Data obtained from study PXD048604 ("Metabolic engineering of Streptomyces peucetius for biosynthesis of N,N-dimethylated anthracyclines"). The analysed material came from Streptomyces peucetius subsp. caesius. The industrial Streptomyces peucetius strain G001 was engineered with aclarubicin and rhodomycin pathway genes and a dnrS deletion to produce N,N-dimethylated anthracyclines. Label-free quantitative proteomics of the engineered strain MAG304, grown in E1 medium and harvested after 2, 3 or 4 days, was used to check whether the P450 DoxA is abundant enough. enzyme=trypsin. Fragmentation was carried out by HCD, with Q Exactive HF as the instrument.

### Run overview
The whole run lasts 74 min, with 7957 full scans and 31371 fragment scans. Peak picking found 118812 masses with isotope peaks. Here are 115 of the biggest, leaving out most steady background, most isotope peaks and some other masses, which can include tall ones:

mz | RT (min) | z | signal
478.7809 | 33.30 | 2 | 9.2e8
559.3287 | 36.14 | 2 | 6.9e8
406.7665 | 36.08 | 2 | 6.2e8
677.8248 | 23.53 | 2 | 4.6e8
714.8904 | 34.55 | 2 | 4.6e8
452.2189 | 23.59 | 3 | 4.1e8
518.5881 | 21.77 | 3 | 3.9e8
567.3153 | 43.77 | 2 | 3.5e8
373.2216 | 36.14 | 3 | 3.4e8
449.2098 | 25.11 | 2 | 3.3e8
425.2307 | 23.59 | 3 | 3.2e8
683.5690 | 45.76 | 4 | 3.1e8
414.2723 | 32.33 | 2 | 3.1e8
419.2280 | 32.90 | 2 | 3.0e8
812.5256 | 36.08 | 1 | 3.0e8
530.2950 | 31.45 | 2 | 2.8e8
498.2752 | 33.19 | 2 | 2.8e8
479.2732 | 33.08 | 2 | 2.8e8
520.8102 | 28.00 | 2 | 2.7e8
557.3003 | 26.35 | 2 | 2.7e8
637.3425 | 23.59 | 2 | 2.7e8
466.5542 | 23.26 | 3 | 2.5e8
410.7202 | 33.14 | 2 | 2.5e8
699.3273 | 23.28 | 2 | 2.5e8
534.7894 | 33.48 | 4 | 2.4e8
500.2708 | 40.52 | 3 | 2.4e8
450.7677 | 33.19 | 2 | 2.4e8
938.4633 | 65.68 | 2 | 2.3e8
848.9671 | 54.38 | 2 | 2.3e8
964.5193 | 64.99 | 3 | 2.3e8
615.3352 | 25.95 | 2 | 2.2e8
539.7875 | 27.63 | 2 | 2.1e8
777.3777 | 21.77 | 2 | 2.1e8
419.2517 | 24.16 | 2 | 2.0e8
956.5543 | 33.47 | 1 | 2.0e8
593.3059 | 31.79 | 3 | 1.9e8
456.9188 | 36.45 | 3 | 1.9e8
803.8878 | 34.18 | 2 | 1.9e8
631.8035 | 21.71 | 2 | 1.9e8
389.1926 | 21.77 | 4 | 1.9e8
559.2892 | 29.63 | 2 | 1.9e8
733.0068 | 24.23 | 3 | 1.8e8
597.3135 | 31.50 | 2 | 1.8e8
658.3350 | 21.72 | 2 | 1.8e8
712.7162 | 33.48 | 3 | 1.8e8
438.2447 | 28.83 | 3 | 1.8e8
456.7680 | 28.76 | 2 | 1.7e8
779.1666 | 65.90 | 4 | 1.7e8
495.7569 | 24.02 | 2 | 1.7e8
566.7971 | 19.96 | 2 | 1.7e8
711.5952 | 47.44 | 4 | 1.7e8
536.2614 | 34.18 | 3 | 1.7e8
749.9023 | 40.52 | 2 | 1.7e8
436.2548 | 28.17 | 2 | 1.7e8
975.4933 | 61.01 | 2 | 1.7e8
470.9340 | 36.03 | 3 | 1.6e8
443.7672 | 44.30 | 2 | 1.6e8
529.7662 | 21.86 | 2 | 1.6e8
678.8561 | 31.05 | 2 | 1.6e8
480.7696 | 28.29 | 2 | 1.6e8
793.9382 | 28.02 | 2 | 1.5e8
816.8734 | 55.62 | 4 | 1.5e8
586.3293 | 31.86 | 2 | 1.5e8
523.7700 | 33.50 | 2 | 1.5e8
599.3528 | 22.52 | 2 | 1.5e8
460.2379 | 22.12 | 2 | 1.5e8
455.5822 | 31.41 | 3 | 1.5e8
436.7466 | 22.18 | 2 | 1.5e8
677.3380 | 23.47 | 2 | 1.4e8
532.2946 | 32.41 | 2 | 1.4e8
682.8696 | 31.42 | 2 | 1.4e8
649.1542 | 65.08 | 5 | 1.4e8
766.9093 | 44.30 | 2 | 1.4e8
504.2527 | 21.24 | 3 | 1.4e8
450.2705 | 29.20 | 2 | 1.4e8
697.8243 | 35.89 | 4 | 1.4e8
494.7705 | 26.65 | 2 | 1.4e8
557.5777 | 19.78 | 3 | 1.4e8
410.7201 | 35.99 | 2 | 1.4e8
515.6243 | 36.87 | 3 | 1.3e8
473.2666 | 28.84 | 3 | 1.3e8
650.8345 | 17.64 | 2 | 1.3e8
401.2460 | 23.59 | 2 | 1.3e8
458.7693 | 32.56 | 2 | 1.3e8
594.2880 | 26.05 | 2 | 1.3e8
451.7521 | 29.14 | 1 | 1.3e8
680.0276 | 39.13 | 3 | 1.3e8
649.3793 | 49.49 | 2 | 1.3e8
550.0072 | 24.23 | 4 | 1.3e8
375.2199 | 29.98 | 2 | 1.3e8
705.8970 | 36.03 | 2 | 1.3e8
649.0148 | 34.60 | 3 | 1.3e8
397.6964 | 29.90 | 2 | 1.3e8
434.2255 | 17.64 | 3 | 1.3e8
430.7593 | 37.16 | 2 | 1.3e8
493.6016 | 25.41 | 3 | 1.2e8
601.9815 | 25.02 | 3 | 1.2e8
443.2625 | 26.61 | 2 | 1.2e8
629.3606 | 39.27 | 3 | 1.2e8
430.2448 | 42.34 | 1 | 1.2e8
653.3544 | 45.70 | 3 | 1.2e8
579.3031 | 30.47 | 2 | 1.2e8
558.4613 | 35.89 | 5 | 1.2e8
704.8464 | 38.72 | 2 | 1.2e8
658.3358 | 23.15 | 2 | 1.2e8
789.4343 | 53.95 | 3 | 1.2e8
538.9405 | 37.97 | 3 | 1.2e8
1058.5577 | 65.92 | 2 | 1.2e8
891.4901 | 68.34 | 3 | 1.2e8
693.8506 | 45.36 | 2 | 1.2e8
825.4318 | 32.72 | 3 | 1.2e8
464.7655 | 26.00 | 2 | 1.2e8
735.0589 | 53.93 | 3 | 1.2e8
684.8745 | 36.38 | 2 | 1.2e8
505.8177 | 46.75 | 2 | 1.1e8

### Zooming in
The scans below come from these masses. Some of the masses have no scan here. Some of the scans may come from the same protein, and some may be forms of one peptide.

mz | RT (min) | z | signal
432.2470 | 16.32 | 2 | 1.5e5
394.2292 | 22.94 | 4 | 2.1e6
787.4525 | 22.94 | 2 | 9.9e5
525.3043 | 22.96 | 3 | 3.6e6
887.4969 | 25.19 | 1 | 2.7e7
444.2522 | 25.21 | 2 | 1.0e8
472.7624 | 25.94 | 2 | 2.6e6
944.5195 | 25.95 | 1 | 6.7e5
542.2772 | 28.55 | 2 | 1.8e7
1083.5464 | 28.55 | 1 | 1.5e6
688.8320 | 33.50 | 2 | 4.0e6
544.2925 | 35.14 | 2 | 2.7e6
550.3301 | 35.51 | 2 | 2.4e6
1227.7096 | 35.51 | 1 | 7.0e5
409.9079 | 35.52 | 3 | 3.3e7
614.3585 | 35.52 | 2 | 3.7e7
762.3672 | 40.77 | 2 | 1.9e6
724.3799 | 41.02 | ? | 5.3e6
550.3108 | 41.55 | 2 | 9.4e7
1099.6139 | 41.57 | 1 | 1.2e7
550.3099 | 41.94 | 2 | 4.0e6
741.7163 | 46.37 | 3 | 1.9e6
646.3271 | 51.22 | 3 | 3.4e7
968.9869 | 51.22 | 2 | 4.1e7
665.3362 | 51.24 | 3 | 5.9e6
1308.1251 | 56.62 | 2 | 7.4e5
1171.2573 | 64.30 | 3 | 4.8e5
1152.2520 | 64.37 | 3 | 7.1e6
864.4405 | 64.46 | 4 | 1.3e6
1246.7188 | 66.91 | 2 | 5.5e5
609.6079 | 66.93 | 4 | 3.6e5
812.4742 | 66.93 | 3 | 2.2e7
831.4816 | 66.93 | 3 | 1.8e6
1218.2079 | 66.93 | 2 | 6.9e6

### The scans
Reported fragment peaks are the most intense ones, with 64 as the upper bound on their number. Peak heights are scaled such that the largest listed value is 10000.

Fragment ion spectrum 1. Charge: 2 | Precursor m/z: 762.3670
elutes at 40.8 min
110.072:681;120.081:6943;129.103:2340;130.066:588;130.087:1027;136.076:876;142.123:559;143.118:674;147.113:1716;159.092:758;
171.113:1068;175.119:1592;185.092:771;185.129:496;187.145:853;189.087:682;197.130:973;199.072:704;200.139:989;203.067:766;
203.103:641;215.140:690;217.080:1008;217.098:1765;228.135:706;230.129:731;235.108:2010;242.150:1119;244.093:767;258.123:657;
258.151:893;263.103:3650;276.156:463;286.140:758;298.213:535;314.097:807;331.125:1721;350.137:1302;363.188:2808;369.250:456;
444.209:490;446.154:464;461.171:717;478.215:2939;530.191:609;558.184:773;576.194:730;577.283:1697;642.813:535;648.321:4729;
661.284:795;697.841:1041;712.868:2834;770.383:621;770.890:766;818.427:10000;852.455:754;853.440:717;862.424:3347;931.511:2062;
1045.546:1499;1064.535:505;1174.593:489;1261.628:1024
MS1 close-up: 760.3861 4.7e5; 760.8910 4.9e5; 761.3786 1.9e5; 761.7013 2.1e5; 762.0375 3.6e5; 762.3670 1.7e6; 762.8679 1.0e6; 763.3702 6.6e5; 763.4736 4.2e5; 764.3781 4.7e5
Sequences that fit:
  FDSENIGIAVDSEK (99%)
Peaks accounted for: F immonium 120.081; y1-H2O 129.103; y1-NH3 130.087; IG-CO internal 143.118; y1 147.113; IG internal 171.113; IA internal 185.129; SE-CO internal 189.087; SE-H2O internal 199.072; NI-CO internal 200.139; DS internal 203.067; SE internal 217.080; NI internal 228.135; a2 235.108; GIA internal 242.150; EN internal 244.093; b2 263.103; y2 276.156; AVD internal 286.140; SEN internal 331.125; b3 350.137; y3 363.188; SENI internal 444.209; DSEN internal 446.154; b4-H2O 461.171; y4 478.215; b5-NH3 576.194; y5 577.283; y6 648.321; y8 818.427; y9 931.511; y10 1045.546; y11 1174.593; y12 1261.628

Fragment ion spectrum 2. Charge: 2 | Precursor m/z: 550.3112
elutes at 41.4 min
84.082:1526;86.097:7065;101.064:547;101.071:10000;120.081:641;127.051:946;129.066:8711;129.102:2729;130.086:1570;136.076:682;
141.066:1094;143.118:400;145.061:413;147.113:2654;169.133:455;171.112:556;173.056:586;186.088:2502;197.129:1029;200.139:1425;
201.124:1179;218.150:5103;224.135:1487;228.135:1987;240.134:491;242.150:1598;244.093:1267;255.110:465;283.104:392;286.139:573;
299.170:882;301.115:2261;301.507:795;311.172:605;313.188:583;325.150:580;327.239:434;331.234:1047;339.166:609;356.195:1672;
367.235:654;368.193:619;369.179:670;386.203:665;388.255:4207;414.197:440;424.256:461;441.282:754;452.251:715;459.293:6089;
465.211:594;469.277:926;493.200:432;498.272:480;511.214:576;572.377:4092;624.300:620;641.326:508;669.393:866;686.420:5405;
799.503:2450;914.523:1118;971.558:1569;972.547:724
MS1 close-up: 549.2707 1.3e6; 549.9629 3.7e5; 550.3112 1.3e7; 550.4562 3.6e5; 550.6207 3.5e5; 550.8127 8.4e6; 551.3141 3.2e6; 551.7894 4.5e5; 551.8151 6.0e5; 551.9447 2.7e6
Sequences that fit:
  GAGDLNLAGIAK (99%)
Peaks accounted for: K-NH3 immonium 84.082; L/I immonium 86.097; a2 101.071; b2 129.066; y1-H2O 129.102; y1-NH3 130.086; GI-CO internal 143.118; GD-CO internal 145.061; y1 147.113; GI internal 171.112; GD internal 173.056; b3 186.088; y2-H2O 200.139; y2-NH3 201.124; y2 218.150; LN internal 228.135; LAG internal 242.150; AGD internal 244.093; b4-H2O 283.104; GDL internal 286.139; NLA internal 299.170; b4 301.115; AGIA internal 313.188; y3 331.234; NLAG internal 356.195; a5 386.203; y4 388.255; b5 414.197; y5 459.293; b6-NH3 511.214; y6 572.377; b7-NH3 624.300; b7 641.326; y7-NH3 669.393; y7 686.420; y8 799.503; y9 914.523; y10 971.558

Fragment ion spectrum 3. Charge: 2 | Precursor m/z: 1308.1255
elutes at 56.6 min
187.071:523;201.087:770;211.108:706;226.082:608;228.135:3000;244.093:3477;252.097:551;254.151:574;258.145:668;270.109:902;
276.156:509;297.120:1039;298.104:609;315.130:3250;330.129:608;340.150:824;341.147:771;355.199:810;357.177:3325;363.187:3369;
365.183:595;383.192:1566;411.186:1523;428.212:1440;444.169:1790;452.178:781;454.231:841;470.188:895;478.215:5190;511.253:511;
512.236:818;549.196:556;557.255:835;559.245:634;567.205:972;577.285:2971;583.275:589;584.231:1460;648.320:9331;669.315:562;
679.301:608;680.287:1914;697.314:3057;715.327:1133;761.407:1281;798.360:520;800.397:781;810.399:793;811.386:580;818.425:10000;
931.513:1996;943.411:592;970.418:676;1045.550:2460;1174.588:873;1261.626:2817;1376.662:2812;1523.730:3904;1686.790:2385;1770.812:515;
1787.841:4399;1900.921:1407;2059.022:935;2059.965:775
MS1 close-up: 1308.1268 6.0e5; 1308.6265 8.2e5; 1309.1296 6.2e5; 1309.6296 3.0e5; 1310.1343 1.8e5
Relative to scan 1, this peptide measures about 1091.52 Da heavier. Recurring here: scan 1's y4, y5, y6, y8, y9, y10, y11 and y12.
Sequences that fit:
  INEAEGTITYFDSENIGIAVDSEK (99%)
Peaks accounted for: EG internal 187.071; EA internal 201.087; b2-NH3 211.108; NE-H2O internal 226.082; b2 228.135; NE internal 244.093; y2-H2O 258.145; y2 276.156; NEA-H2O internal 297.120; NEA internal 315.130; EAE internal 330.129; b3-NH3 340.150; b3 357.177; y3 363.187; b4-NH3 411.186; b4 428.212; y4 478.215; b5 557.255; y5 577.285; y6 648.320; b7-H2O 697.314; b7 715.327; y7 761.407; b8-H2O 810.399; b8-NH3 811.386; y8 818.425; y9 931.513; y10 1045.550; y11 1174.588; y12 1261.626; y13 1376.662; y14 1523.730; y15 1686.790; y16-NH3 1770.812; y16 1787.841; y17 1900.921

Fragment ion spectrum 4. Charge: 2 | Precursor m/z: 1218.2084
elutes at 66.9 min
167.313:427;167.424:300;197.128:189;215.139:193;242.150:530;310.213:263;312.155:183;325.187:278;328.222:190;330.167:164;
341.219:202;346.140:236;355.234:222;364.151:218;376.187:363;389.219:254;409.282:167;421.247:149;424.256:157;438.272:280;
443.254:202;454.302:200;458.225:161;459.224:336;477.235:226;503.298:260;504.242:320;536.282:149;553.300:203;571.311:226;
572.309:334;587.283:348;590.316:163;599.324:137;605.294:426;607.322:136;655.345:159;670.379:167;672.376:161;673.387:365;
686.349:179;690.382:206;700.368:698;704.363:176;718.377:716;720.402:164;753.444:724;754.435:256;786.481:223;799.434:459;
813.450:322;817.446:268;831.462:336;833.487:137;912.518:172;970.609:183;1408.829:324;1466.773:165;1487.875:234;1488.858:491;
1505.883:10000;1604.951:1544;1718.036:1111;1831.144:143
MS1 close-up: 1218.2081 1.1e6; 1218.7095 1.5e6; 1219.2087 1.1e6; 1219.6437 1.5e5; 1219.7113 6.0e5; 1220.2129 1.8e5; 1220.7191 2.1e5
Sequences that fit:
  GALFDTIIVPPNQVAILGIGATVR (99%)
Peaks accounted for: VP internal 197.128; TI internal 215.139; b3 242.150; IVP internal 310.213; DTI-H2O internal 312.155; TII internal 328.222; DTI internal 330.167; LGIG internal 341.219; FDT-H2O internal 346.140; AILG internal 355.234; FDT internal 364.151; LFD internal 376.187; b4 389.219; LFDT internal 477.235; y5 503.298; b5 504.242; PPNQV internal 536.282; b6-H2O 587.283; b6 605.294; PPNQVA internal 607.322; a7 690.382; b7-H2O 700.368; b7 718.377; y15++ 753.444; y8 786.481; b8-H2O 813.450; b8 831.462; b9-H2O 912.518; y10 970.609; y14 1408.829; y15-H2O 1487.875; y15-NH3 1488.858; y15 1505.883; y16 1604.951; y17 1718.036

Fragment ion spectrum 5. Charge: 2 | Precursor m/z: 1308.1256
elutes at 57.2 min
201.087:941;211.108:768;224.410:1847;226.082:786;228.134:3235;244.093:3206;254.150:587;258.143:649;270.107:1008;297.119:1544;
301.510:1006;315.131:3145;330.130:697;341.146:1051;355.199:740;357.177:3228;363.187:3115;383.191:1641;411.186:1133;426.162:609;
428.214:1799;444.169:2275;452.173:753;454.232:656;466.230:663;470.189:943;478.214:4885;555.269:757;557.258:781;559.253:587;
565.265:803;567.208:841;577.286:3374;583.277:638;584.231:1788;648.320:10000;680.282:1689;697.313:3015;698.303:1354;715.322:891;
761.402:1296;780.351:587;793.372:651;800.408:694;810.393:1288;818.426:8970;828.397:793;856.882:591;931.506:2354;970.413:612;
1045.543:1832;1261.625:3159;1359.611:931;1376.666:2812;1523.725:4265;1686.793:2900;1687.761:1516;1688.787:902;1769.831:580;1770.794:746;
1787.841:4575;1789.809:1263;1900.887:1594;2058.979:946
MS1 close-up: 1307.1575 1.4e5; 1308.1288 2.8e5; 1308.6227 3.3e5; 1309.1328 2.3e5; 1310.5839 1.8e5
Same precursor as scan 3. Recurring here: that scan's y9, y10, y12, y13, y14, y15, y16 and y17.
Sequences that fit:
  INEAEGTITYFDSENIGIAVDSEK (99%)
Peaks accounted for: EA internal 201.087; b2-NH3 211.108; NE-H2O internal 226.082; b2 228.134; NE internal 244.093; y2-H2O 258.143; NEA-H2O internal 297.119; NEA internal 315.131; EAE internal 330.130; b3 357.177; y3 363.187; b4-NH3 411.186; b4 428.214; NEAE internal 444.169; y4 478.214; b5 557.258; y5 577.286; y6 648.320; b7-H2O 697.313; b7-NH3 698.303; b7 715.322; y7 761.402; y8-H2O 800.408; b8-H2O 810.393; y8 818.426; b8 828.397; y9 931.506; y10 1045.543; y12 1261.625; y13-NH3 1359.611; y13 1376.666; y14 1523.725; y15 1686.793; y16-H2O 1769.831; y16-NH3 1770.794; y16 1787.841; y17 1900.887; y19 2058.979

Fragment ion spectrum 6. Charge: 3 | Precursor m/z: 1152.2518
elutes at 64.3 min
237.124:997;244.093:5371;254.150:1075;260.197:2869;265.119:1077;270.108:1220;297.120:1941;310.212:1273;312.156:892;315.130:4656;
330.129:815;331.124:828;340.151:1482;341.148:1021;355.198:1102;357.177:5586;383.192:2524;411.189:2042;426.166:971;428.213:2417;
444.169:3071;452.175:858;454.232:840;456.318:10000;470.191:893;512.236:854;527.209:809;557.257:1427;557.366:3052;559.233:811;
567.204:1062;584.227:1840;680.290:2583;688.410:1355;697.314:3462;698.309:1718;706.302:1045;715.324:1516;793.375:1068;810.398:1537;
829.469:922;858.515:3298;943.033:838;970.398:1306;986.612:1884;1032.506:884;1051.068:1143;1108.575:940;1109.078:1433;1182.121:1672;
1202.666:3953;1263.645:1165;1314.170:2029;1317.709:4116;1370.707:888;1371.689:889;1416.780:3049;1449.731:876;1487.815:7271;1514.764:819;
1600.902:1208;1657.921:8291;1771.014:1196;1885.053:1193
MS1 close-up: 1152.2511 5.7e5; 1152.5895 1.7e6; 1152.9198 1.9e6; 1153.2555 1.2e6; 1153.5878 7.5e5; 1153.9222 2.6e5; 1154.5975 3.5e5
Relative to scan 5, this peptide measures about 839.50 Da heavier. Shared peaks include that scan's b3, b4, b5 and b7. Shifted by that mass: scan 5's y3 to 1202.666 (y11 here), y4 to 1317.709 (y12 here), y5 to 1416.780 (y13 here), y6 to 1487.815 (y14 here), y7 to 1600.902 (y15 here).
Sequences that fit:
  INEAEGTITYFDSENIGIAVDSEKGLMTPVIK (99%)
Peaks accounted for: TY-CO internal 237.124; NE internal 244.093; y2 260.197; TY internal 265.119; NEA-H2O internal 297.120; PVI internal 310.212; NEA internal 315.130; EAE internal 330.129; SEN internal 331.124; b3-NH3 340.151; b3 357.177; b4-NH3 411.189; YFD internal 426.166; b4 428.213; y4 456.318; b5 557.257; y5 557.366; y6 688.410; b7-H2O 697.314; b7-NH3 698.309; b7 715.324; b8-H2O 810.398; y16++ 829.469; y8 858.515; y18++ 943.033; y9 986.612; y20++ 1051.068; y21++ 1108.575; y21++ isotope 1109.078; y22++ 1182.121; y11 1202.666; y23++ 1263.645; y24++ 1314.170; y12 1317.709; y25++ 1370.707; y13 1416.780; y27++ 1449.731; y14 1487.815; y15 1600.902; y16 1657.921; y17 1771.014; y18 1885.053

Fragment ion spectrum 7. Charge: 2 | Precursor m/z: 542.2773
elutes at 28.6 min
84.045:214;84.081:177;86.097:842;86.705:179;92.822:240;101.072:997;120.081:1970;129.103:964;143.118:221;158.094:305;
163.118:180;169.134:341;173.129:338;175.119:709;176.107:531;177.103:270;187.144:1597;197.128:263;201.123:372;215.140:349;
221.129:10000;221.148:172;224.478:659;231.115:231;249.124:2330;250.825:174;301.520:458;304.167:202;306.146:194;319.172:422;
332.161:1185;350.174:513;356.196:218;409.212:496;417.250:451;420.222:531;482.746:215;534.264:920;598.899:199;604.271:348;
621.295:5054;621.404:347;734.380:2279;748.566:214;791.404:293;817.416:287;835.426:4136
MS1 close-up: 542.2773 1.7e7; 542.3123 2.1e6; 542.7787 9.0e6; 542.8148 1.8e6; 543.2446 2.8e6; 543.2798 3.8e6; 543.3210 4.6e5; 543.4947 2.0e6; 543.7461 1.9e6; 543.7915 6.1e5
Sequences that fit:
  TFTISNTGSR (99%)
Peaks accounted for: L/I immonium 86.097; F immonium 120.081; y1-NH3 158.094; IS-CO internal 173.129; y1 175.119; TI-CO internal 187.144; TI-H2O internal 197.128; IS internal 201.123; TI internal 215.140; a2 221.129; b2-H2O 231.115; b2 249.124; y3 319.172; b3-H2O 332.161; b3 350.174; y8-H2O++ 409.212; y4 420.222; y9-H2O++ 482.746; y5 534.264; y6-NH3 604.271; y6 621.295; y7 734.380; y8-H2O 817.416; y8 835.426

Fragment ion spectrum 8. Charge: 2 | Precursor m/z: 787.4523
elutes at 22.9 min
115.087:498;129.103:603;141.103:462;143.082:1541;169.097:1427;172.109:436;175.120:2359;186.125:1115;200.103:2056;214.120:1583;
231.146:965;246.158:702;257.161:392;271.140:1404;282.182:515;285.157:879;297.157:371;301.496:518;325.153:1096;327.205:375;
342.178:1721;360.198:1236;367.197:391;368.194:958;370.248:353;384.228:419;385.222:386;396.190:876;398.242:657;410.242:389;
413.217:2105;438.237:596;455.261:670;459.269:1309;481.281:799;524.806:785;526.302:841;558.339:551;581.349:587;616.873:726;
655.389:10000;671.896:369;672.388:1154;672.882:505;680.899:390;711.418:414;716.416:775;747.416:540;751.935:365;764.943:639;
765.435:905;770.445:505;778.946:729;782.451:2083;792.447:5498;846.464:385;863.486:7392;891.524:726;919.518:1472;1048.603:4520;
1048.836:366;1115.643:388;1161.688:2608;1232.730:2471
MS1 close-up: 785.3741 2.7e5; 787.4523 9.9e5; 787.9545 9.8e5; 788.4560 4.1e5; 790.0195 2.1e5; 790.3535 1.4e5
Sequences that fit:
  AAAQALK(cam)AHPVVNAR (90%)
Peaks accounted for: a2 115.087; b2 143.082; AQ-CO internal 172.109; y1 175.120; a3 186.125; AQ internal 200.103; b3 214.120; y2 246.158; K(cam)A internal 257.161; AAQ internal 271.140; VNA internal 285.157; b4-NH3 325.153; b4 342.178; y3 360.198; ALK(cam) internal 370.248; AQAL internal 384.228; a5 385.222; b5-NH3 396.190; PVVN internal 410.242; b5 413.217; y4 459.269; PVVNA internal 481.281; y9++ 524.806; b6 526.302; y5 558.339; y10++ 581.349; y11++ 616.873; y6 655.389; y12-NH3++ 672.388; y12++ 680.899; b7 711.418; y13++ 716.416; y14++ 751.935; b8-NH3 765.435; p-NH3++ 778.946; b8 782.451; y7 792.447; y8-NH3 846.464; y8 863.486; a9 891.524; b9 919.518; y9 1048.603; b11 1115.643; y10 1161.688; y11 1232.730

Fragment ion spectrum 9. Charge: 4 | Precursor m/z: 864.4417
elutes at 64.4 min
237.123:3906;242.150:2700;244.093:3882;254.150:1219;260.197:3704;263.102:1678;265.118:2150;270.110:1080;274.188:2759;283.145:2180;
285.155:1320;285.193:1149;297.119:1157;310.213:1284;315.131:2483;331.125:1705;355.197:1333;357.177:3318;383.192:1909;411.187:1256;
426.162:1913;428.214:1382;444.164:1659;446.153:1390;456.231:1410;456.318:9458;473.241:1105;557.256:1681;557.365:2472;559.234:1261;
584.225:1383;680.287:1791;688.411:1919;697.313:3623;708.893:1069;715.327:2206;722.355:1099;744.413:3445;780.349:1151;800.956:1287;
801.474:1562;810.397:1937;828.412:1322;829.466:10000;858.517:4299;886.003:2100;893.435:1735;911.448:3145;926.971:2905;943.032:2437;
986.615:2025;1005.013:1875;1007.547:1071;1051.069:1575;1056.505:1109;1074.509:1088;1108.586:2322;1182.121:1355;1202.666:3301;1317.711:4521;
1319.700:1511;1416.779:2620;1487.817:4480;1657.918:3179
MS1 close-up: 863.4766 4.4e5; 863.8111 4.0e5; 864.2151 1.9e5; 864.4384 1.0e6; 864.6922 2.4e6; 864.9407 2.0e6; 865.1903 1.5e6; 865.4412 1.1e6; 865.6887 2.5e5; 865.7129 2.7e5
Same neutral mass as scan 6, at another charge and at about the same time. The peaks in common include scan 6's y13, y14, y16, y16++, y18++, y20++, y21++ and y22++.
Sequences that fit:
  INEAEGTITYFDSENIGIAVDSEKGLMTPVIK (99%)
Peaks accounted for: TY-CO internal 237.123; GIA internal 242.150; NE internal 244.093; y2 260.197; FD internal 263.102; TY internal 265.118; NIG internal 285.155; NEA-H2O internal 297.119; PVI internal 310.213; NEA internal 315.131; SEN internal 331.125; b3 357.177; b4-NH3 411.187; b4 428.214; DSEN internal 446.153; y4 456.318; b5 557.256; y5 557.365; y6 688.411; b7-H2O 697.313; y13++ 708.893; b7 715.327; y14++ 744.413; y15++ 800.956; b8-H2O 810.397; b8 828.412; y16++ 829.466; y8 858.517; y17++ 886.003; b9-H2O 911.448; y18++ 943.032; y9 986.615; y19++ 1007.547; y20++ 1051.069; b10-H2O 1074.509; y21++ 1108.586; y22++ 1182.121; y11 1202.666; y12 1317.711; y13 1416.779; y14 1487.817; y16 1657.918

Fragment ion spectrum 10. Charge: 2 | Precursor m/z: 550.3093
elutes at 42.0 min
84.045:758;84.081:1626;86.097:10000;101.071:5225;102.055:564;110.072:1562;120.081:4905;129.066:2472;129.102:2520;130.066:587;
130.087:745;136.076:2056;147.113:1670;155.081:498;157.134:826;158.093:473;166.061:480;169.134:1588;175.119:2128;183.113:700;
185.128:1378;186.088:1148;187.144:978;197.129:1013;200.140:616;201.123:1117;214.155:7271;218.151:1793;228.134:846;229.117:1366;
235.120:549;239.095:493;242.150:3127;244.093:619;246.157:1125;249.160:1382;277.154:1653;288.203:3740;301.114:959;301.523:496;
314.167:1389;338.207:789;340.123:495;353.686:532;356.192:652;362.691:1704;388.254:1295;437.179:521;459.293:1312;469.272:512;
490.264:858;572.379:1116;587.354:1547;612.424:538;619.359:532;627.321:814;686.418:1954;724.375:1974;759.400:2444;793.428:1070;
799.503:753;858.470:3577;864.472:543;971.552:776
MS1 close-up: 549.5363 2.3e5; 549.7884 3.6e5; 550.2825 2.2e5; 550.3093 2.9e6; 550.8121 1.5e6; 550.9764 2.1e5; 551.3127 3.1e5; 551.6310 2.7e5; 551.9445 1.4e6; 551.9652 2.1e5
Same precursor as scan 2. Shared peaks include that scan's y1, y2, y4, y5, y6, y7, y8 and y10.
Sequences that fit:
  GAGDLNLAGIAK (99%)
Peaks accounted for: K-NH3 immonium 84.081; L/I immonium 86.097; a2 101.071; b2 129.066; y1-H2O 129.102; y1-NH3 130.087; y1 147.113; a3 158.093; b3 186.088; y2-H2O 200.140; y2-NH3 201.123; y2 218.151; LAG internal 242.150; AGD internal 244.093; b4 301.114; NLAG internal 356.192; y4 388.254; y5 459.293; y6 572.379; y7 686.418; y8 799.503; y10 971.552

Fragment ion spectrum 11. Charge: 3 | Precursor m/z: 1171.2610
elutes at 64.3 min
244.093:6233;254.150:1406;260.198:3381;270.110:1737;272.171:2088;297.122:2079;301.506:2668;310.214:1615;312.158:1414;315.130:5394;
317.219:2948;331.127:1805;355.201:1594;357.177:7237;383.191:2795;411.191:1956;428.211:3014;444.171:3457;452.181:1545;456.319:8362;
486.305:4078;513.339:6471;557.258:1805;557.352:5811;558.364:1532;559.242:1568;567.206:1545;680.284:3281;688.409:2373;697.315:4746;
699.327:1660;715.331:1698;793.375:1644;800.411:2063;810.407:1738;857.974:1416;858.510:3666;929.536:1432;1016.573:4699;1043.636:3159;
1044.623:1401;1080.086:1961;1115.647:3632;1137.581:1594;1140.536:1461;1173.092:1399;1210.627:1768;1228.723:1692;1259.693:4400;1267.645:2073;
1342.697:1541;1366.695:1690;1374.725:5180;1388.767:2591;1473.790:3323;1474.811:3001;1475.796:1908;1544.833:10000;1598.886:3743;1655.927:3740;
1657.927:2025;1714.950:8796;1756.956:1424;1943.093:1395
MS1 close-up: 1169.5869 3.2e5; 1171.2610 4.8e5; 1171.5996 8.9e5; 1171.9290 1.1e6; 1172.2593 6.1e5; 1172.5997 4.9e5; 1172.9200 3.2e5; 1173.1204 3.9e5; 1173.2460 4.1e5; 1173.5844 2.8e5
Relative to scan 9, this peptide measures about 57.02 Da heavier. The peaks in common include that scan's b3, b4, b5, b7, y2, y4, y6 and y8. Shifted by that mass: scan 9's y9 to 1043.636, y11 to 1259.693, y12 to 1374.725, y13 to 1473.790, y14 to 1544.833.
Sequences that fit:
  INEAEGTITYFDSENIGIAVDSEK(cam)GLMTPVIK (70%)
  something unlisted (30%)
Peaks accounted for: NE internal 244.093; y2 260.198; NEA-H2O internal 297.122; PVI internal 310.214; NEA internal 315.130; SEN internal 331.127; b3 357.177; b4-NH3 411.191; b4 428.211; NEAE internal 444.171; y4 456.319; b5 557.258; y6 688.409; b7-H2O 697.315; b7 715.331; b8-H2O 810.407; y16++ 857.974; y8 858.510; y9 1043.636; y22++ 1210.627; y11 1259.693; y24++ 1342.697; y12 1374.725; y13 1473.790; y14 1544.833; y15 1657.927; y16 1714.950

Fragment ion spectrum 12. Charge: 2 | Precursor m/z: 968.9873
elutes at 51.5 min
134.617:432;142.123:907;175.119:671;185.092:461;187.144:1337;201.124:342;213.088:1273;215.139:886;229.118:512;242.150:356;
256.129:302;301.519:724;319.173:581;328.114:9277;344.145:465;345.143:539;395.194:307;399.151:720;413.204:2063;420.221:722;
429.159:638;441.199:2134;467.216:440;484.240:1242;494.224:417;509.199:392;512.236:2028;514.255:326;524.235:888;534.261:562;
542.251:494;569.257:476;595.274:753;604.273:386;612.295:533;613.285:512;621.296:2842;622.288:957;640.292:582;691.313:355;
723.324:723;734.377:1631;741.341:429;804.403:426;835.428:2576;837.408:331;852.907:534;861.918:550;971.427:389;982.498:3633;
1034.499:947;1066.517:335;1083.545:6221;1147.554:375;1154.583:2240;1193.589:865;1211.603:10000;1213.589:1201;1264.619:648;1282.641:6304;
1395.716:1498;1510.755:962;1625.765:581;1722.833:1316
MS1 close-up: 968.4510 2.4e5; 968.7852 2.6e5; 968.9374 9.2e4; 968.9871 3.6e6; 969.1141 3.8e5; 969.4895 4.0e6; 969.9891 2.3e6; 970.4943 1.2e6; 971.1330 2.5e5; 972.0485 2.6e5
Against scan 7, the neutral mass is about 853.42 Da heavier. Recurring here: scan 7's y1, y3, y4, y5, y6, y7 and y8.
Sequences that fit:
  ITPDDLAGATFTISNTGSR (99%)
Peaks accounted for: y1 175.119; PD-CO internal 185.092; a2 187.144; IS internal 201.124; PD internal 213.088; b2 215.139; DL internal 229.118; LAG internal 242.150; y3 319.173; PDD internal 328.114; DDL internal 344.145; y4 420.221; TPDD internal 429.159; PDDL internal 441.199; PDDLA internal 512.236; a5 514.255; b5-H2O 524.235; y5 534.261; b5 542.251; PDDLAG internal 569.257; y6-NH3 604.273; y6 621.296; y7 734.377; y8 835.428; y17-H2O++ 852.907; y17++ 861.918; y9 982.498; y10-NH3 1066.517; y10 1083.545; y11 1154.583; y12-H2O 1193.589; y12 1211.603; y13-H2O 1264.619; y13 1282.641; y14 1395.716; y15 1510.755; y16 1625.765; y17 1722.833

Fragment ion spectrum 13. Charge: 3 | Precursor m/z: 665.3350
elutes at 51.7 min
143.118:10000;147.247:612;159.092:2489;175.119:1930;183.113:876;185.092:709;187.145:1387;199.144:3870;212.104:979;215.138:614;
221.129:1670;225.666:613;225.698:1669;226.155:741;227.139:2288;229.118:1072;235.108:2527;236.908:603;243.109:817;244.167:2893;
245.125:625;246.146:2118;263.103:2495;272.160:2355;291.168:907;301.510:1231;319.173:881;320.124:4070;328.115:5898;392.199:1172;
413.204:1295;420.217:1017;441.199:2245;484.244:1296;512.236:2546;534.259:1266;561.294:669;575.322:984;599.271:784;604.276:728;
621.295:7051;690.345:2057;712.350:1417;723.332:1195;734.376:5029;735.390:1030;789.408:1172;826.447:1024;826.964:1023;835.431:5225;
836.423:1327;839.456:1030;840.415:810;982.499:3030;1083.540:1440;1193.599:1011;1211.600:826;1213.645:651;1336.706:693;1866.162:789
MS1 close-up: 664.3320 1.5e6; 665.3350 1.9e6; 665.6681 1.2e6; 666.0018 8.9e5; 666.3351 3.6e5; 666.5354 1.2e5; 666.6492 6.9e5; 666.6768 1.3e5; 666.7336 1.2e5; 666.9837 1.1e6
Relative to scan 12, this peptide measures about 57.02 Da heavier. Shared peaks include scan 12's y4, y5, y6, y7, y8, y9, y10 and y12. Shifted by that mass: that scan's b2 to 272.160, b5 to 599.271.
Sequences that fit:
  (cam)-ITPDDLAGATFTISNTGSR (65%)
  something unlisted (35%)
Peaks accounted for: a1 143.118; y1 175.119; TI-CO internal 187.145; TI internal 215.138; DL internal 229.118; a2 244.167; y2-NH3 245.125; b2 272.160; y3 319.173; PDD internal 328.115; y4 420.217; PDDL internal 441.199; b4 484.244; PDDLA internal 512.236; y5 534.259; b5 599.271; y6-NH3 604.276; y6 621.295; b6 712.350; y7 734.376; y8 835.431; b8 840.415; y9 982.499; y10 1083.540; y12-H2O 1193.599; y12 1211.600

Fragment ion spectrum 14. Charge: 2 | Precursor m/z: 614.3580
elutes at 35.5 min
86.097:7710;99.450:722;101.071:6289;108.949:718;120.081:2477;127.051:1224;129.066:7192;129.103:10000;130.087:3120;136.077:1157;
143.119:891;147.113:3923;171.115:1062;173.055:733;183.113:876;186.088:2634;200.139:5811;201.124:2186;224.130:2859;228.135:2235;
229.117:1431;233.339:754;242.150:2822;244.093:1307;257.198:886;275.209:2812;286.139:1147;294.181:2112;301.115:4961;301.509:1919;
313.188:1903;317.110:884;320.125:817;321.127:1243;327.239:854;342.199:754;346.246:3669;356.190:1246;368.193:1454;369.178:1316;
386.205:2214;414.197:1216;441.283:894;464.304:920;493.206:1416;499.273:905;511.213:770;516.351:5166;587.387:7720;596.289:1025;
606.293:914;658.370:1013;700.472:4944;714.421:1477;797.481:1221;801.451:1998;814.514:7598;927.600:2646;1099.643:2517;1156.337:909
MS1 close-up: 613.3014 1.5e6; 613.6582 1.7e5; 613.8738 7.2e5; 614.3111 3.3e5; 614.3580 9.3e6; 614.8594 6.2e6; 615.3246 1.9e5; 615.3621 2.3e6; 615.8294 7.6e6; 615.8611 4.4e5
Relative to scan 2, this peptide measures about 128.09 Da heavier. Shared peaks include that scan's b2, b3, b4, b5 and y1. Shifted by that mass: that scan's y2 to 346.246 (y3 here), y4 to 516.351 (y5 here), y5 to 587.387 (y6 here), y6 to 700.472 (y7 here), y7 to 814.514 (y8 here).
Sequences that fit:
  GAGDLNLAGIAKK (99%)
Peaks accounted for: L/I immonium 86.097; a2 101.071; b2 129.066; y1-H2O 129.103; y1-NH3 130.087; GI-CO internal 143.119; y1 147.113; GI internal 171.115; GD internal 173.055; b3 186.088; AK internal 200.139; DL-CO internal 201.124; LN internal 228.135; DL internal 229.117; LAG internal 242.150; AGD internal 244.093; y2-H2O 257.198; y2 275.209; GDL internal 286.139; b4 301.115; AGIA internal 313.188; y3 346.246; a5 386.205; b5 414.197; y9++ 464.304; b6-NH3 511.213; y5 516.351; y6 587.387; y7 700.472; y8 814.514; y9 927.600; y11 1099.643

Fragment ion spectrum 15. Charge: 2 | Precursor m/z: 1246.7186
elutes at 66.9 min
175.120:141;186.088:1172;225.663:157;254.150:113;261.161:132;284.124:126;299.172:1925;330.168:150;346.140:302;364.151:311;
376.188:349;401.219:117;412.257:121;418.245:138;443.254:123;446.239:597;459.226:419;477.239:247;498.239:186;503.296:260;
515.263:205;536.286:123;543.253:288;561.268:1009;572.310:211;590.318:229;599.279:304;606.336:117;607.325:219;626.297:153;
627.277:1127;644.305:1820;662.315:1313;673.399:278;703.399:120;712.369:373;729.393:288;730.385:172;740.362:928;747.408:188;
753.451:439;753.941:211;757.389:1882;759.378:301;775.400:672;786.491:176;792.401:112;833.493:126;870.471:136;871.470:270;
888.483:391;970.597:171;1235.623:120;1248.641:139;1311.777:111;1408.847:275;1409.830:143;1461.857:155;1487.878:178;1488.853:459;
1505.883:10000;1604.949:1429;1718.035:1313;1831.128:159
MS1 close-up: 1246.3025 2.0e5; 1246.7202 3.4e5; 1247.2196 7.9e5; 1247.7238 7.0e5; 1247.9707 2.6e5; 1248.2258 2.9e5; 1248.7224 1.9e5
Relative to scan 4, the neutral mass is about 57.02 Da heavier. The peaks in common include scan 4's y5, y8, y10, y15, y15++, y16 and y17. Shifted by that mass: that scan's b3 to 299.172, b4 to 446.239, b5 to 561.268, b6 to 662.315, b7 to 775.400.
Sequences that fit:
  (cam)-GALFDTIIVPPNQVAILGIGATVR (75%)
  something unlisted (25%)
Peaks accounted for: y1 175.120; b2 186.088; LF internal 261.161; b3 299.172; DTI internal 330.168; FDT-H2O internal 346.140; FDT internal 364.151; LFD internal 376.188; QVAI internal 412.257; a4 418.245; DTII internal 443.254; b4 446.239; y5 503.296; PPNQV internal 536.286; b5-H2O 543.253; b5 561.268; PPNQVA internal 607.325; b6-H2O 644.305; b6 662.315; y7 673.399; a7 747.408; y15++ 753.451; b7-H2O 757.389; b7 775.400; y8 786.491; b8-H2O 870.471; b8 888.483; y10 970.597; y13 1311.777; y15-H2O 1487.878; y15-NH3 1488.853; y15 1505.883; y16 1604.949; y17 1718.035; y18 1831.128

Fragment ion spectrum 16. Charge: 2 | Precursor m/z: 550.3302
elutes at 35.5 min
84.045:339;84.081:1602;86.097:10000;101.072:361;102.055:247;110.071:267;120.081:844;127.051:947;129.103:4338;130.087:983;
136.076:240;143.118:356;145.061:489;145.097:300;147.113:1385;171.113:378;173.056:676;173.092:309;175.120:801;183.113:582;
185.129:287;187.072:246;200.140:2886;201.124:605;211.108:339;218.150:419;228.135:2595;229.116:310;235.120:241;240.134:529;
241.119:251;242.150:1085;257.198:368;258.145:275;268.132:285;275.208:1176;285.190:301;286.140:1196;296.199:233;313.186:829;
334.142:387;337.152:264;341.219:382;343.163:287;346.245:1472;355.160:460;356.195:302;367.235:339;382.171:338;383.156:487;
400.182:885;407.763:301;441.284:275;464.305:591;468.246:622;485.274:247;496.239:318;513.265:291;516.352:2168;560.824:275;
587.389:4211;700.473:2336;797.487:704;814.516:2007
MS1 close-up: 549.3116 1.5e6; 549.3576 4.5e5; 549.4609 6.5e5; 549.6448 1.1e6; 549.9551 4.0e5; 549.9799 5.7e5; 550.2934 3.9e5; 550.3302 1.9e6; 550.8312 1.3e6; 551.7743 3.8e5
Compared with scan 14, this peptide measures about 128.06 Da lighter. The two peak together, so the shorter may have broken off the longer in the ion source. The peaks in common include that scan's y1, y2, y3, y5, y6, y7, y8 and y9++. Shifted by that mass: scan 14's b4 to 173.056 (b2 here), b5 to 286.140 (b3 here).
Sequences that fit:
  GDLNLAGIAKK (99%)
Peaks accounted for: K-NH3 immonium 84.081; L/I immonium 86.097; y1-H2O 129.103; y1-NH3 130.087; GI-CO internal 143.118; a2 145.061; y1 147.113; GI internal 171.113; b2 173.056; LA internal 185.129; AK internal 200.140; LN internal 228.135; LAG internal 242.150; y2-H2O 257.198; a3 258.145; b3-H2O 268.132; y2 275.208; b3 286.140; AGIA internal 313.186; LNL internal 341.219; DLN internal 343.163; y3 346.245; NLAG internal 356.195; b4-H2O 382.171; b4-NH3 383.156; b4 400.182; y8++ 407.763; y9++ 464.305; a5 485.274; b5-NH3 496.239; b5 513.265; y5 516.352; y6 587.389; y7 700.473; y8-NH3 797.487; y8 814.516

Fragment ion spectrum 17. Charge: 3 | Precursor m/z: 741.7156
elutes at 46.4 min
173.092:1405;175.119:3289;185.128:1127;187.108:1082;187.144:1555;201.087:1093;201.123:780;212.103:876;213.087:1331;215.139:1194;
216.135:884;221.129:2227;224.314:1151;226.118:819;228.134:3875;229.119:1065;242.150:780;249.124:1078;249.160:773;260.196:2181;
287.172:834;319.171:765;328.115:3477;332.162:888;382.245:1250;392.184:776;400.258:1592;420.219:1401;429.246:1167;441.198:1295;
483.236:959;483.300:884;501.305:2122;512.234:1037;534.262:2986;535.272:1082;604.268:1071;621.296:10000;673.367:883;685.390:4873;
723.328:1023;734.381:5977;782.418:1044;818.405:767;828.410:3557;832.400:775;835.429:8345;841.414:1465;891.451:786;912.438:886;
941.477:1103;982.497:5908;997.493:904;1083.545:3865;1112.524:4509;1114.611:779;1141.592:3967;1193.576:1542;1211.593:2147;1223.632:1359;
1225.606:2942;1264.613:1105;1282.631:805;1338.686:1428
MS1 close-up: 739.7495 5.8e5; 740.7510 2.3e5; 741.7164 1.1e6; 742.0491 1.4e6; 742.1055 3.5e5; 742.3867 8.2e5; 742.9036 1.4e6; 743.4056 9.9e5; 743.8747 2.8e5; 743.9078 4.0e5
Against scan 12, this peptide measures about 286.16 Da heavier. Recurring here: scan 12's y5, y6, y7, y8, y9, y10, y12 and y13. Shifted by that mass: scan 12's b2 to 501.305 (b5 here), b5 to 828.410 (b8 here).
Sequences that fit:
  ASKITPDDLAGATFTISNTGSR (99%)
Peaks accounted for: AT internal 173.092; y1 175.119; LA internal 185.128; IT-CO internal 187.144; IS internal 201.123; PD internal 213.087; IT internal 215.139; SK internal 216.135; TF-CO internal 221.129; DL internal 229.119; b5-H2O++ 242.150; TF internal 249.124; b3 287.172; y3 319.171; PDD internal 328.115; b4-H2O 382.245; b4 400.258; y4 420.219; PDDL internal 441.198; y9-NH3++ 483.236; b5-H2O 483.300; b5 501.305; PDDLA internal 512.234; y5 534.262; b11++ 535.272; y6-NH3 604.268; y6 621.296; y7 734.381; y8-NH3 818.405; b8 828.410; y8 835.429; y18++ 912.438; b9 941.477; y9 982.497; y10 1083.545; y12-H2O 1193.576; y12 1211.593; b13-H2O 1223.632; y13-H2O 1264.613; y13 1282.631

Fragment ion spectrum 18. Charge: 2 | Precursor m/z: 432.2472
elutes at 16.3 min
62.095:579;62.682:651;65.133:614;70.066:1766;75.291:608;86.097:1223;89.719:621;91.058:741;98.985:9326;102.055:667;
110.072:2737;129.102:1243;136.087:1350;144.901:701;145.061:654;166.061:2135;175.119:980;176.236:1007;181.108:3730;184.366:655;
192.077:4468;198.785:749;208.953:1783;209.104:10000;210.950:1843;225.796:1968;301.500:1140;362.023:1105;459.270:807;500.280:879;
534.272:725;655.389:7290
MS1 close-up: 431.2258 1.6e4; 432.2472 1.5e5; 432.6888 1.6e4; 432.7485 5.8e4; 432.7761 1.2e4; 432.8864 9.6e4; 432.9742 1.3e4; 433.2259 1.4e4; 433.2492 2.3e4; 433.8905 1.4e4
Compared with scan 8, the neutral mass is about 710.41 Da lighter. The peaks in common include that scan's y1, y4 and y6. Shifted by that mass: scan 8's b9 to 209.104 (b2 here).
Sequences that fit:
  AHPVVNAR (90%)
Peaks accounted for: P immonium 70.066; H immonium 110.072; y1 175.119; a2 181.108; b2 209.104; y4 459.270; y6 655.389

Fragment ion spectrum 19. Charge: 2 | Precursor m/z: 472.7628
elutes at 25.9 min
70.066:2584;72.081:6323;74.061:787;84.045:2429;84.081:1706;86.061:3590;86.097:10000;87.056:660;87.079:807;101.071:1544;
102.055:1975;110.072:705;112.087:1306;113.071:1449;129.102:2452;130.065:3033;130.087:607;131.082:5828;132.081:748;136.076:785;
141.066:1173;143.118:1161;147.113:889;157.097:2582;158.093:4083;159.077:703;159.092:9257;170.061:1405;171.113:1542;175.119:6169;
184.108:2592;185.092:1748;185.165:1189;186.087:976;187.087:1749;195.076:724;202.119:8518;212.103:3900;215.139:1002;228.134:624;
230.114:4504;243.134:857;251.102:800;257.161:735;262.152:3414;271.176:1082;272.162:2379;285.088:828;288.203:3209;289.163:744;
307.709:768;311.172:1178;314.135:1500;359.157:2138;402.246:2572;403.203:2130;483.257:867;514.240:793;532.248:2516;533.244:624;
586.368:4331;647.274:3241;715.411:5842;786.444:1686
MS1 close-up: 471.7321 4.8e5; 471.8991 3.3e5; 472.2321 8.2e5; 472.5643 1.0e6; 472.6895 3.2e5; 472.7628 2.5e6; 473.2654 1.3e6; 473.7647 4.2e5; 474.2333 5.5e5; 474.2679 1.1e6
Sequences that fit:
  (cam)-TAELAGAVR (90%)
Peaks accounted for: V immonium 72.081; T immonium 74.061; E-H2O immonium 84.045; L/I immonium 86.097; E immonium 102.055; R-NH3 immonium 112.087; a1 131.082; AV-CO internal 143.118; y1-NH3 158.093; b1 159.077; AV internal 171.113; y1 175.119; a2 202.119; b2-H2O 212.103; EL-CO internal 215.139; GAV internal 228.134; b2 230.114; EL internal 243.134; y2-NH3 257.161; b3 359.157; y4 402.246; y6 586.368; y7 715.411; y8 786.444

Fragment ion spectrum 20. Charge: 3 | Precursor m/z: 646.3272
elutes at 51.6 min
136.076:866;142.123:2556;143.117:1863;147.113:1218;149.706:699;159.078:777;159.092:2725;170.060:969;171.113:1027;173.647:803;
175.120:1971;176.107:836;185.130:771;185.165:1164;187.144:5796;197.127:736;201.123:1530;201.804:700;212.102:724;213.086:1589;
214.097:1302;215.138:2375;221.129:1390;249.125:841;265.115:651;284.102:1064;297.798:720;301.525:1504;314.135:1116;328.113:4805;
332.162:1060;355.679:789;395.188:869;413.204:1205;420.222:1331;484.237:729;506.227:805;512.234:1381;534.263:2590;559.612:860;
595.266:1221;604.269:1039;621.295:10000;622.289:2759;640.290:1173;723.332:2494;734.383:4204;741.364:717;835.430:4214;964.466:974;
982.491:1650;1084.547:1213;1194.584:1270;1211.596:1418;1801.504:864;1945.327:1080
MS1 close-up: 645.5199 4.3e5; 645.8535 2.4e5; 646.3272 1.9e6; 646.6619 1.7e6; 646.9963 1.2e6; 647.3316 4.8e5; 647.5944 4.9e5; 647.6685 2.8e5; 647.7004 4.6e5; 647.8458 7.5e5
Same neutral mass as scan 12, in a different charge state and at about the same time. Recurring here: scan 12's y1, y4, y5, y6, y7, y8, y9 and y12.
Sequences that fit:
  ITPDDLAGATFTISNTGSR (99%)
Peaks accounted for: TG internal 159.078; y1 175.120; LA internal 185.130; a2 187.144; b2-H2O 197.127; IS internal 201.123; PD internal 213.086; b2 215.138; TF-CO internal 221.129; TF internal 249.125; TPD internal 314.135; PDD internal 328.113; y4 420.222; PDDLA internal 512.234; y5 534.263; y6-NH3 604.269; y6 621.295; y7 734.383; y8 835.430; y9 982.491; b11-H2O 1084.547; y12-NH3 1194.584; y12 1211.596

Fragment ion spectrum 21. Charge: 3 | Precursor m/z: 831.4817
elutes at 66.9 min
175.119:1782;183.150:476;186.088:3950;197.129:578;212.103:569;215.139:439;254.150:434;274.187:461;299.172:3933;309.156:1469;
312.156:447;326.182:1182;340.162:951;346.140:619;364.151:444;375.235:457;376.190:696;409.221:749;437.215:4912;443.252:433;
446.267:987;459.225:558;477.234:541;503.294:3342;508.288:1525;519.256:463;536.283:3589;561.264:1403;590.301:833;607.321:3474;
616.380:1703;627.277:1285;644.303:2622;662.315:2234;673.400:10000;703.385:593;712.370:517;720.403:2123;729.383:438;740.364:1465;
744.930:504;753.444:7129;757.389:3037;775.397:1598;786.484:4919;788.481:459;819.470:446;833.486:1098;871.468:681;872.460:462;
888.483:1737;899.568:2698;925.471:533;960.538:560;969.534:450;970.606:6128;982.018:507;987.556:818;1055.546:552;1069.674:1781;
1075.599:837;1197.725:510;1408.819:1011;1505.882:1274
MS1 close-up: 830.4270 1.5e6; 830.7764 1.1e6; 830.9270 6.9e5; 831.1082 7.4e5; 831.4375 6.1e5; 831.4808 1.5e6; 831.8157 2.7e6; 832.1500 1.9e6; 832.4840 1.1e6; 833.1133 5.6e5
Compared with scan 4, the neutral mass is about 57.02 Da heavier. Shared peaks include scan 4's y5, y8, y10, y14, y15 and y15++. Shifted by that mass: that scan's b3 to 299.172, b5 to 561.264, b6 to 662.315, b7 to 775.397, b8 to 888.483.
Sequences that fit:
  (cam)-GALFDTIIVPPNQVAILGIGATVR (75%)
  something unlisted (25%)
Peaks accounted for: y1 175.119; b2 186.088; VP internal 197.129; PN internal 212.103; TI internal 215.139; y2 274.187; b3 299.172; PPN internal 309.156; PNQ internal 340.162; FDT-H2O internal 346.140; FDT internal 364.151; y3 375.235; LFD internal 376.190; PPNQ internal 437.215; DTII internal 443.252; LFDT internal 477.234; y5 503.294; PPNQV internal 536.283; b5 561.264; PPNQVA internal 607.321; y6 616.380; b6-H2O 644.303; b6 662.315; y7 673.400; y15-NH3++ 744.930; y15++ 753.444; b7-H2O 757.389; b7 775.397; y8 786.484; b8 888.483; y9 899.568; b9-H2O 969.534; y10 970.606; b9 987.556; y11 1069.674; y12 1197.725; y14 1408.819; y15 1505.882

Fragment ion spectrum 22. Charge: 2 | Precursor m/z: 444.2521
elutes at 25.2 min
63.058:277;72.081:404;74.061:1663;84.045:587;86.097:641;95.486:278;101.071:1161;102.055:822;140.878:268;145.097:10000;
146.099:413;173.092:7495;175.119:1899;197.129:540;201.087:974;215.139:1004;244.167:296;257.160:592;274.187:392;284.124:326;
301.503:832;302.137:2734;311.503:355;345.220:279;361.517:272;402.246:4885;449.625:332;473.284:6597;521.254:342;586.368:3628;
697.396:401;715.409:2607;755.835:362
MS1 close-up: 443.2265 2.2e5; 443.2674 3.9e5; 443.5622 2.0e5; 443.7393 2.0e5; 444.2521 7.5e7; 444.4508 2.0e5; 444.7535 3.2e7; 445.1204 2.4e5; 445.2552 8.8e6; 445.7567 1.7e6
Against scan 19, this peptide measures about 57.02 Da lighter. Recurring here: scan 19's y1, y4, y6 and y7. Moved by the same mass: that scan's b2 to 173.092, b3 to 302.137.
Sequences that fit:
  TAELAGAVR (99%)
Peaks accounted for: V immonium 72.081; a1 74.061; E-H2O immonium 84.045; L/I immonium 86.097; E immonium 102.055; a2 145.097; a2 isotope 146.099; b2 173.092; y1 175.119; AE internal 201.087; y2-NH3 257.160; y2 274.187; b3-H2O 284.124; b3 302.137; y3 345.220; y4 402.246; y5 473.284; y6 586.368; y7-H2O 697.396; y7 715.409

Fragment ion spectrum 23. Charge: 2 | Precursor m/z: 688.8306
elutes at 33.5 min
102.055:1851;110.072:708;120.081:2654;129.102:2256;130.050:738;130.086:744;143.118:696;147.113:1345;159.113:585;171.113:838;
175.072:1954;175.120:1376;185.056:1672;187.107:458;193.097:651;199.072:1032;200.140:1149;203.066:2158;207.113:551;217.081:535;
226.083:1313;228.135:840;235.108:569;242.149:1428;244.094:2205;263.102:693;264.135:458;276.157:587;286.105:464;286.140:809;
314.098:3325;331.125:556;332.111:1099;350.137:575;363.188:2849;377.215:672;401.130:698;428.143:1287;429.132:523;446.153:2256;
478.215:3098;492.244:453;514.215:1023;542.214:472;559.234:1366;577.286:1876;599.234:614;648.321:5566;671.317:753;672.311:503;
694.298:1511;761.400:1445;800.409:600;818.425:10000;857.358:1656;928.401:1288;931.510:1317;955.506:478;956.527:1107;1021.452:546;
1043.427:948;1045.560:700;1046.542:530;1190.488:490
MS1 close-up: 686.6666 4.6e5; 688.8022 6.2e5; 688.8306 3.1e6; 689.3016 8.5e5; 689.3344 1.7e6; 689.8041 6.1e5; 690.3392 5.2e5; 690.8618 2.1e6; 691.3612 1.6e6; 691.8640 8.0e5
Against scan 1, this peptide measures about 147.07 Da lighter. The peaks in common include scan 1's y2, y3, y4, y5, y6, y8, y9 and y10. Shifted by that mass: scan 1's b3 to 203.066 (b2 here).
Sequences that fit:
  DSENIGIAVDSEK (99%)
Peaks accounted for: E immonium 102.055; y1-H2O 129.102; y1-NH3 130.086; IG-CO internal 143.118; y1 147.113; IG internal 171.113; a2 175.072; b2-H2O 185.056; SE-H2O internal 199.072; NI-CO internal 200.140; b2 203.066; SE internal 217.081; EN-H2O internal 226.083; NI internal 228.135; GIA internal 242.149; EN internal 244.094; y2 276.157; AVD internal 286.140; b3-H2O 314.098; SEN internal 331.125; b3 332.111; y3 363.188; b4-H2O 428.143; b4 446.153; y4 478.215; b5-NH3 542.214; b5 559.234; y5 577.286; b6-NH3 599.234; y6 648.321; y7 761.400; y8-H2O 800.409; y8 818.425; y9 931.510; y10 1045.560

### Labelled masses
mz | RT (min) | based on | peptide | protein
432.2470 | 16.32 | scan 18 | AHPVVNAR | sucB
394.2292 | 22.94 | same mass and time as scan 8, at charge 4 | AAAQALK(cam)AHPVVNAR | sucB
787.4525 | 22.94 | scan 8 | AAAQALK(cam)AHPVVNAR | sucB
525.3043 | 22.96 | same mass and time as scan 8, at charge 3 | AAAQALK(cam)AHPVVNAR | sucB
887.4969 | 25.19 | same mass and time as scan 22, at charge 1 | TAELAGAVR | sucB
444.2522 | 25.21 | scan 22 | TAELAGAVR | sucB
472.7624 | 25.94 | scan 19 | (cam)-TAELAGAVR | sucB
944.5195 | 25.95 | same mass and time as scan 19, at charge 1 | (cam)-TAELAGAVR | sucB
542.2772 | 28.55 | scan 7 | TFTISNTGSR | sucB
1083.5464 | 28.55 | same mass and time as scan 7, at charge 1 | TFTISNTGSR | sucB
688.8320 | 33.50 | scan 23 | DSENIGIAVDSEK | sucB
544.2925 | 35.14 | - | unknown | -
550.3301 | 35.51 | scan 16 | GDLNLAGIAKK | sucB
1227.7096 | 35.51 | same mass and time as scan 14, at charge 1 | GAGDLNLAGIAKK | sucB
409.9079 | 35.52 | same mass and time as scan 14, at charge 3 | GAGDLNLAGIAKK | sucB
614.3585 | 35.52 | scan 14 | GAGDLNLAGIAKK | sucB
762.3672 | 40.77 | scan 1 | FDSENIGIAVDSEK | sucB
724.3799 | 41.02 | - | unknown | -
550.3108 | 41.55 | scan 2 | GAGDLNLAGIAK | sucB
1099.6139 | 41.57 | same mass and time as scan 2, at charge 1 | GAGDLNLAGIAK | sucB
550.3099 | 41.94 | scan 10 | GAGDLNLAGIAK | sucB
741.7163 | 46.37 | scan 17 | ASKITPDDLAGATFTISNTGSR | sucB
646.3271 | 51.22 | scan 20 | ITPDDLAGATFTISNTGSR | sucB
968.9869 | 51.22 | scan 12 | ITPDDLAGATFTISNTGSR | sucB
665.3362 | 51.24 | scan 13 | (cam)-ITPDDLAGATFTISNTGSR (uncertain) | sucB, if the peptide is right
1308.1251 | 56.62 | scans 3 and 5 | INEAEGTITYFDSENIGIAVDSEK | sucB
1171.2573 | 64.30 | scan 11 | INEAEGTITYFDSENIGIAVDSEK(cam)GLMTPVIK (uncertain) | sucB, if the peptide is right
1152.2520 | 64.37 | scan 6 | INEAEGTITYFDSENIGIAVDSEKGLMTPVIK | sucB
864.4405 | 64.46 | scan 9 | INEAEGTITYFDSENIGIAVDSEKGLMTPVIK | sucB
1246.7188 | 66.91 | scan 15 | (cam)-GALFDTIIVPPNQVAILGIGATVR (uncertain) | sucB, if the peptide is right
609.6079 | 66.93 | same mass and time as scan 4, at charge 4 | GALFDTIIVPPNQVAILGIGATVR | sucB
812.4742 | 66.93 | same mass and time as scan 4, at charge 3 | GALFDTIIVPPNQVAILGIGATVR | sucB
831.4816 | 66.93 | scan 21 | (cam)-GALFDTIIVPPNQVAILGIGATVR (uncertain) | sucB, if the peptide is right
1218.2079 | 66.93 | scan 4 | GALFDTIIVPPNQVAILGIGATVR | sucB

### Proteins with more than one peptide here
- Scans 1, 2, 3, 4, 5, 6, 7, 8, 9, 10, 12, 14, 16, 17, 18, 19, 20, 22 and 23: 14 peptides of Dihydrolipoamide acetyltransferase component of pyruvate dehydrogenase complex (sucB, A0ABY6I6W8). These scans cover residues 435-549 of its 607 residues. Scans 11, 13, 15 and 21 may belong here too.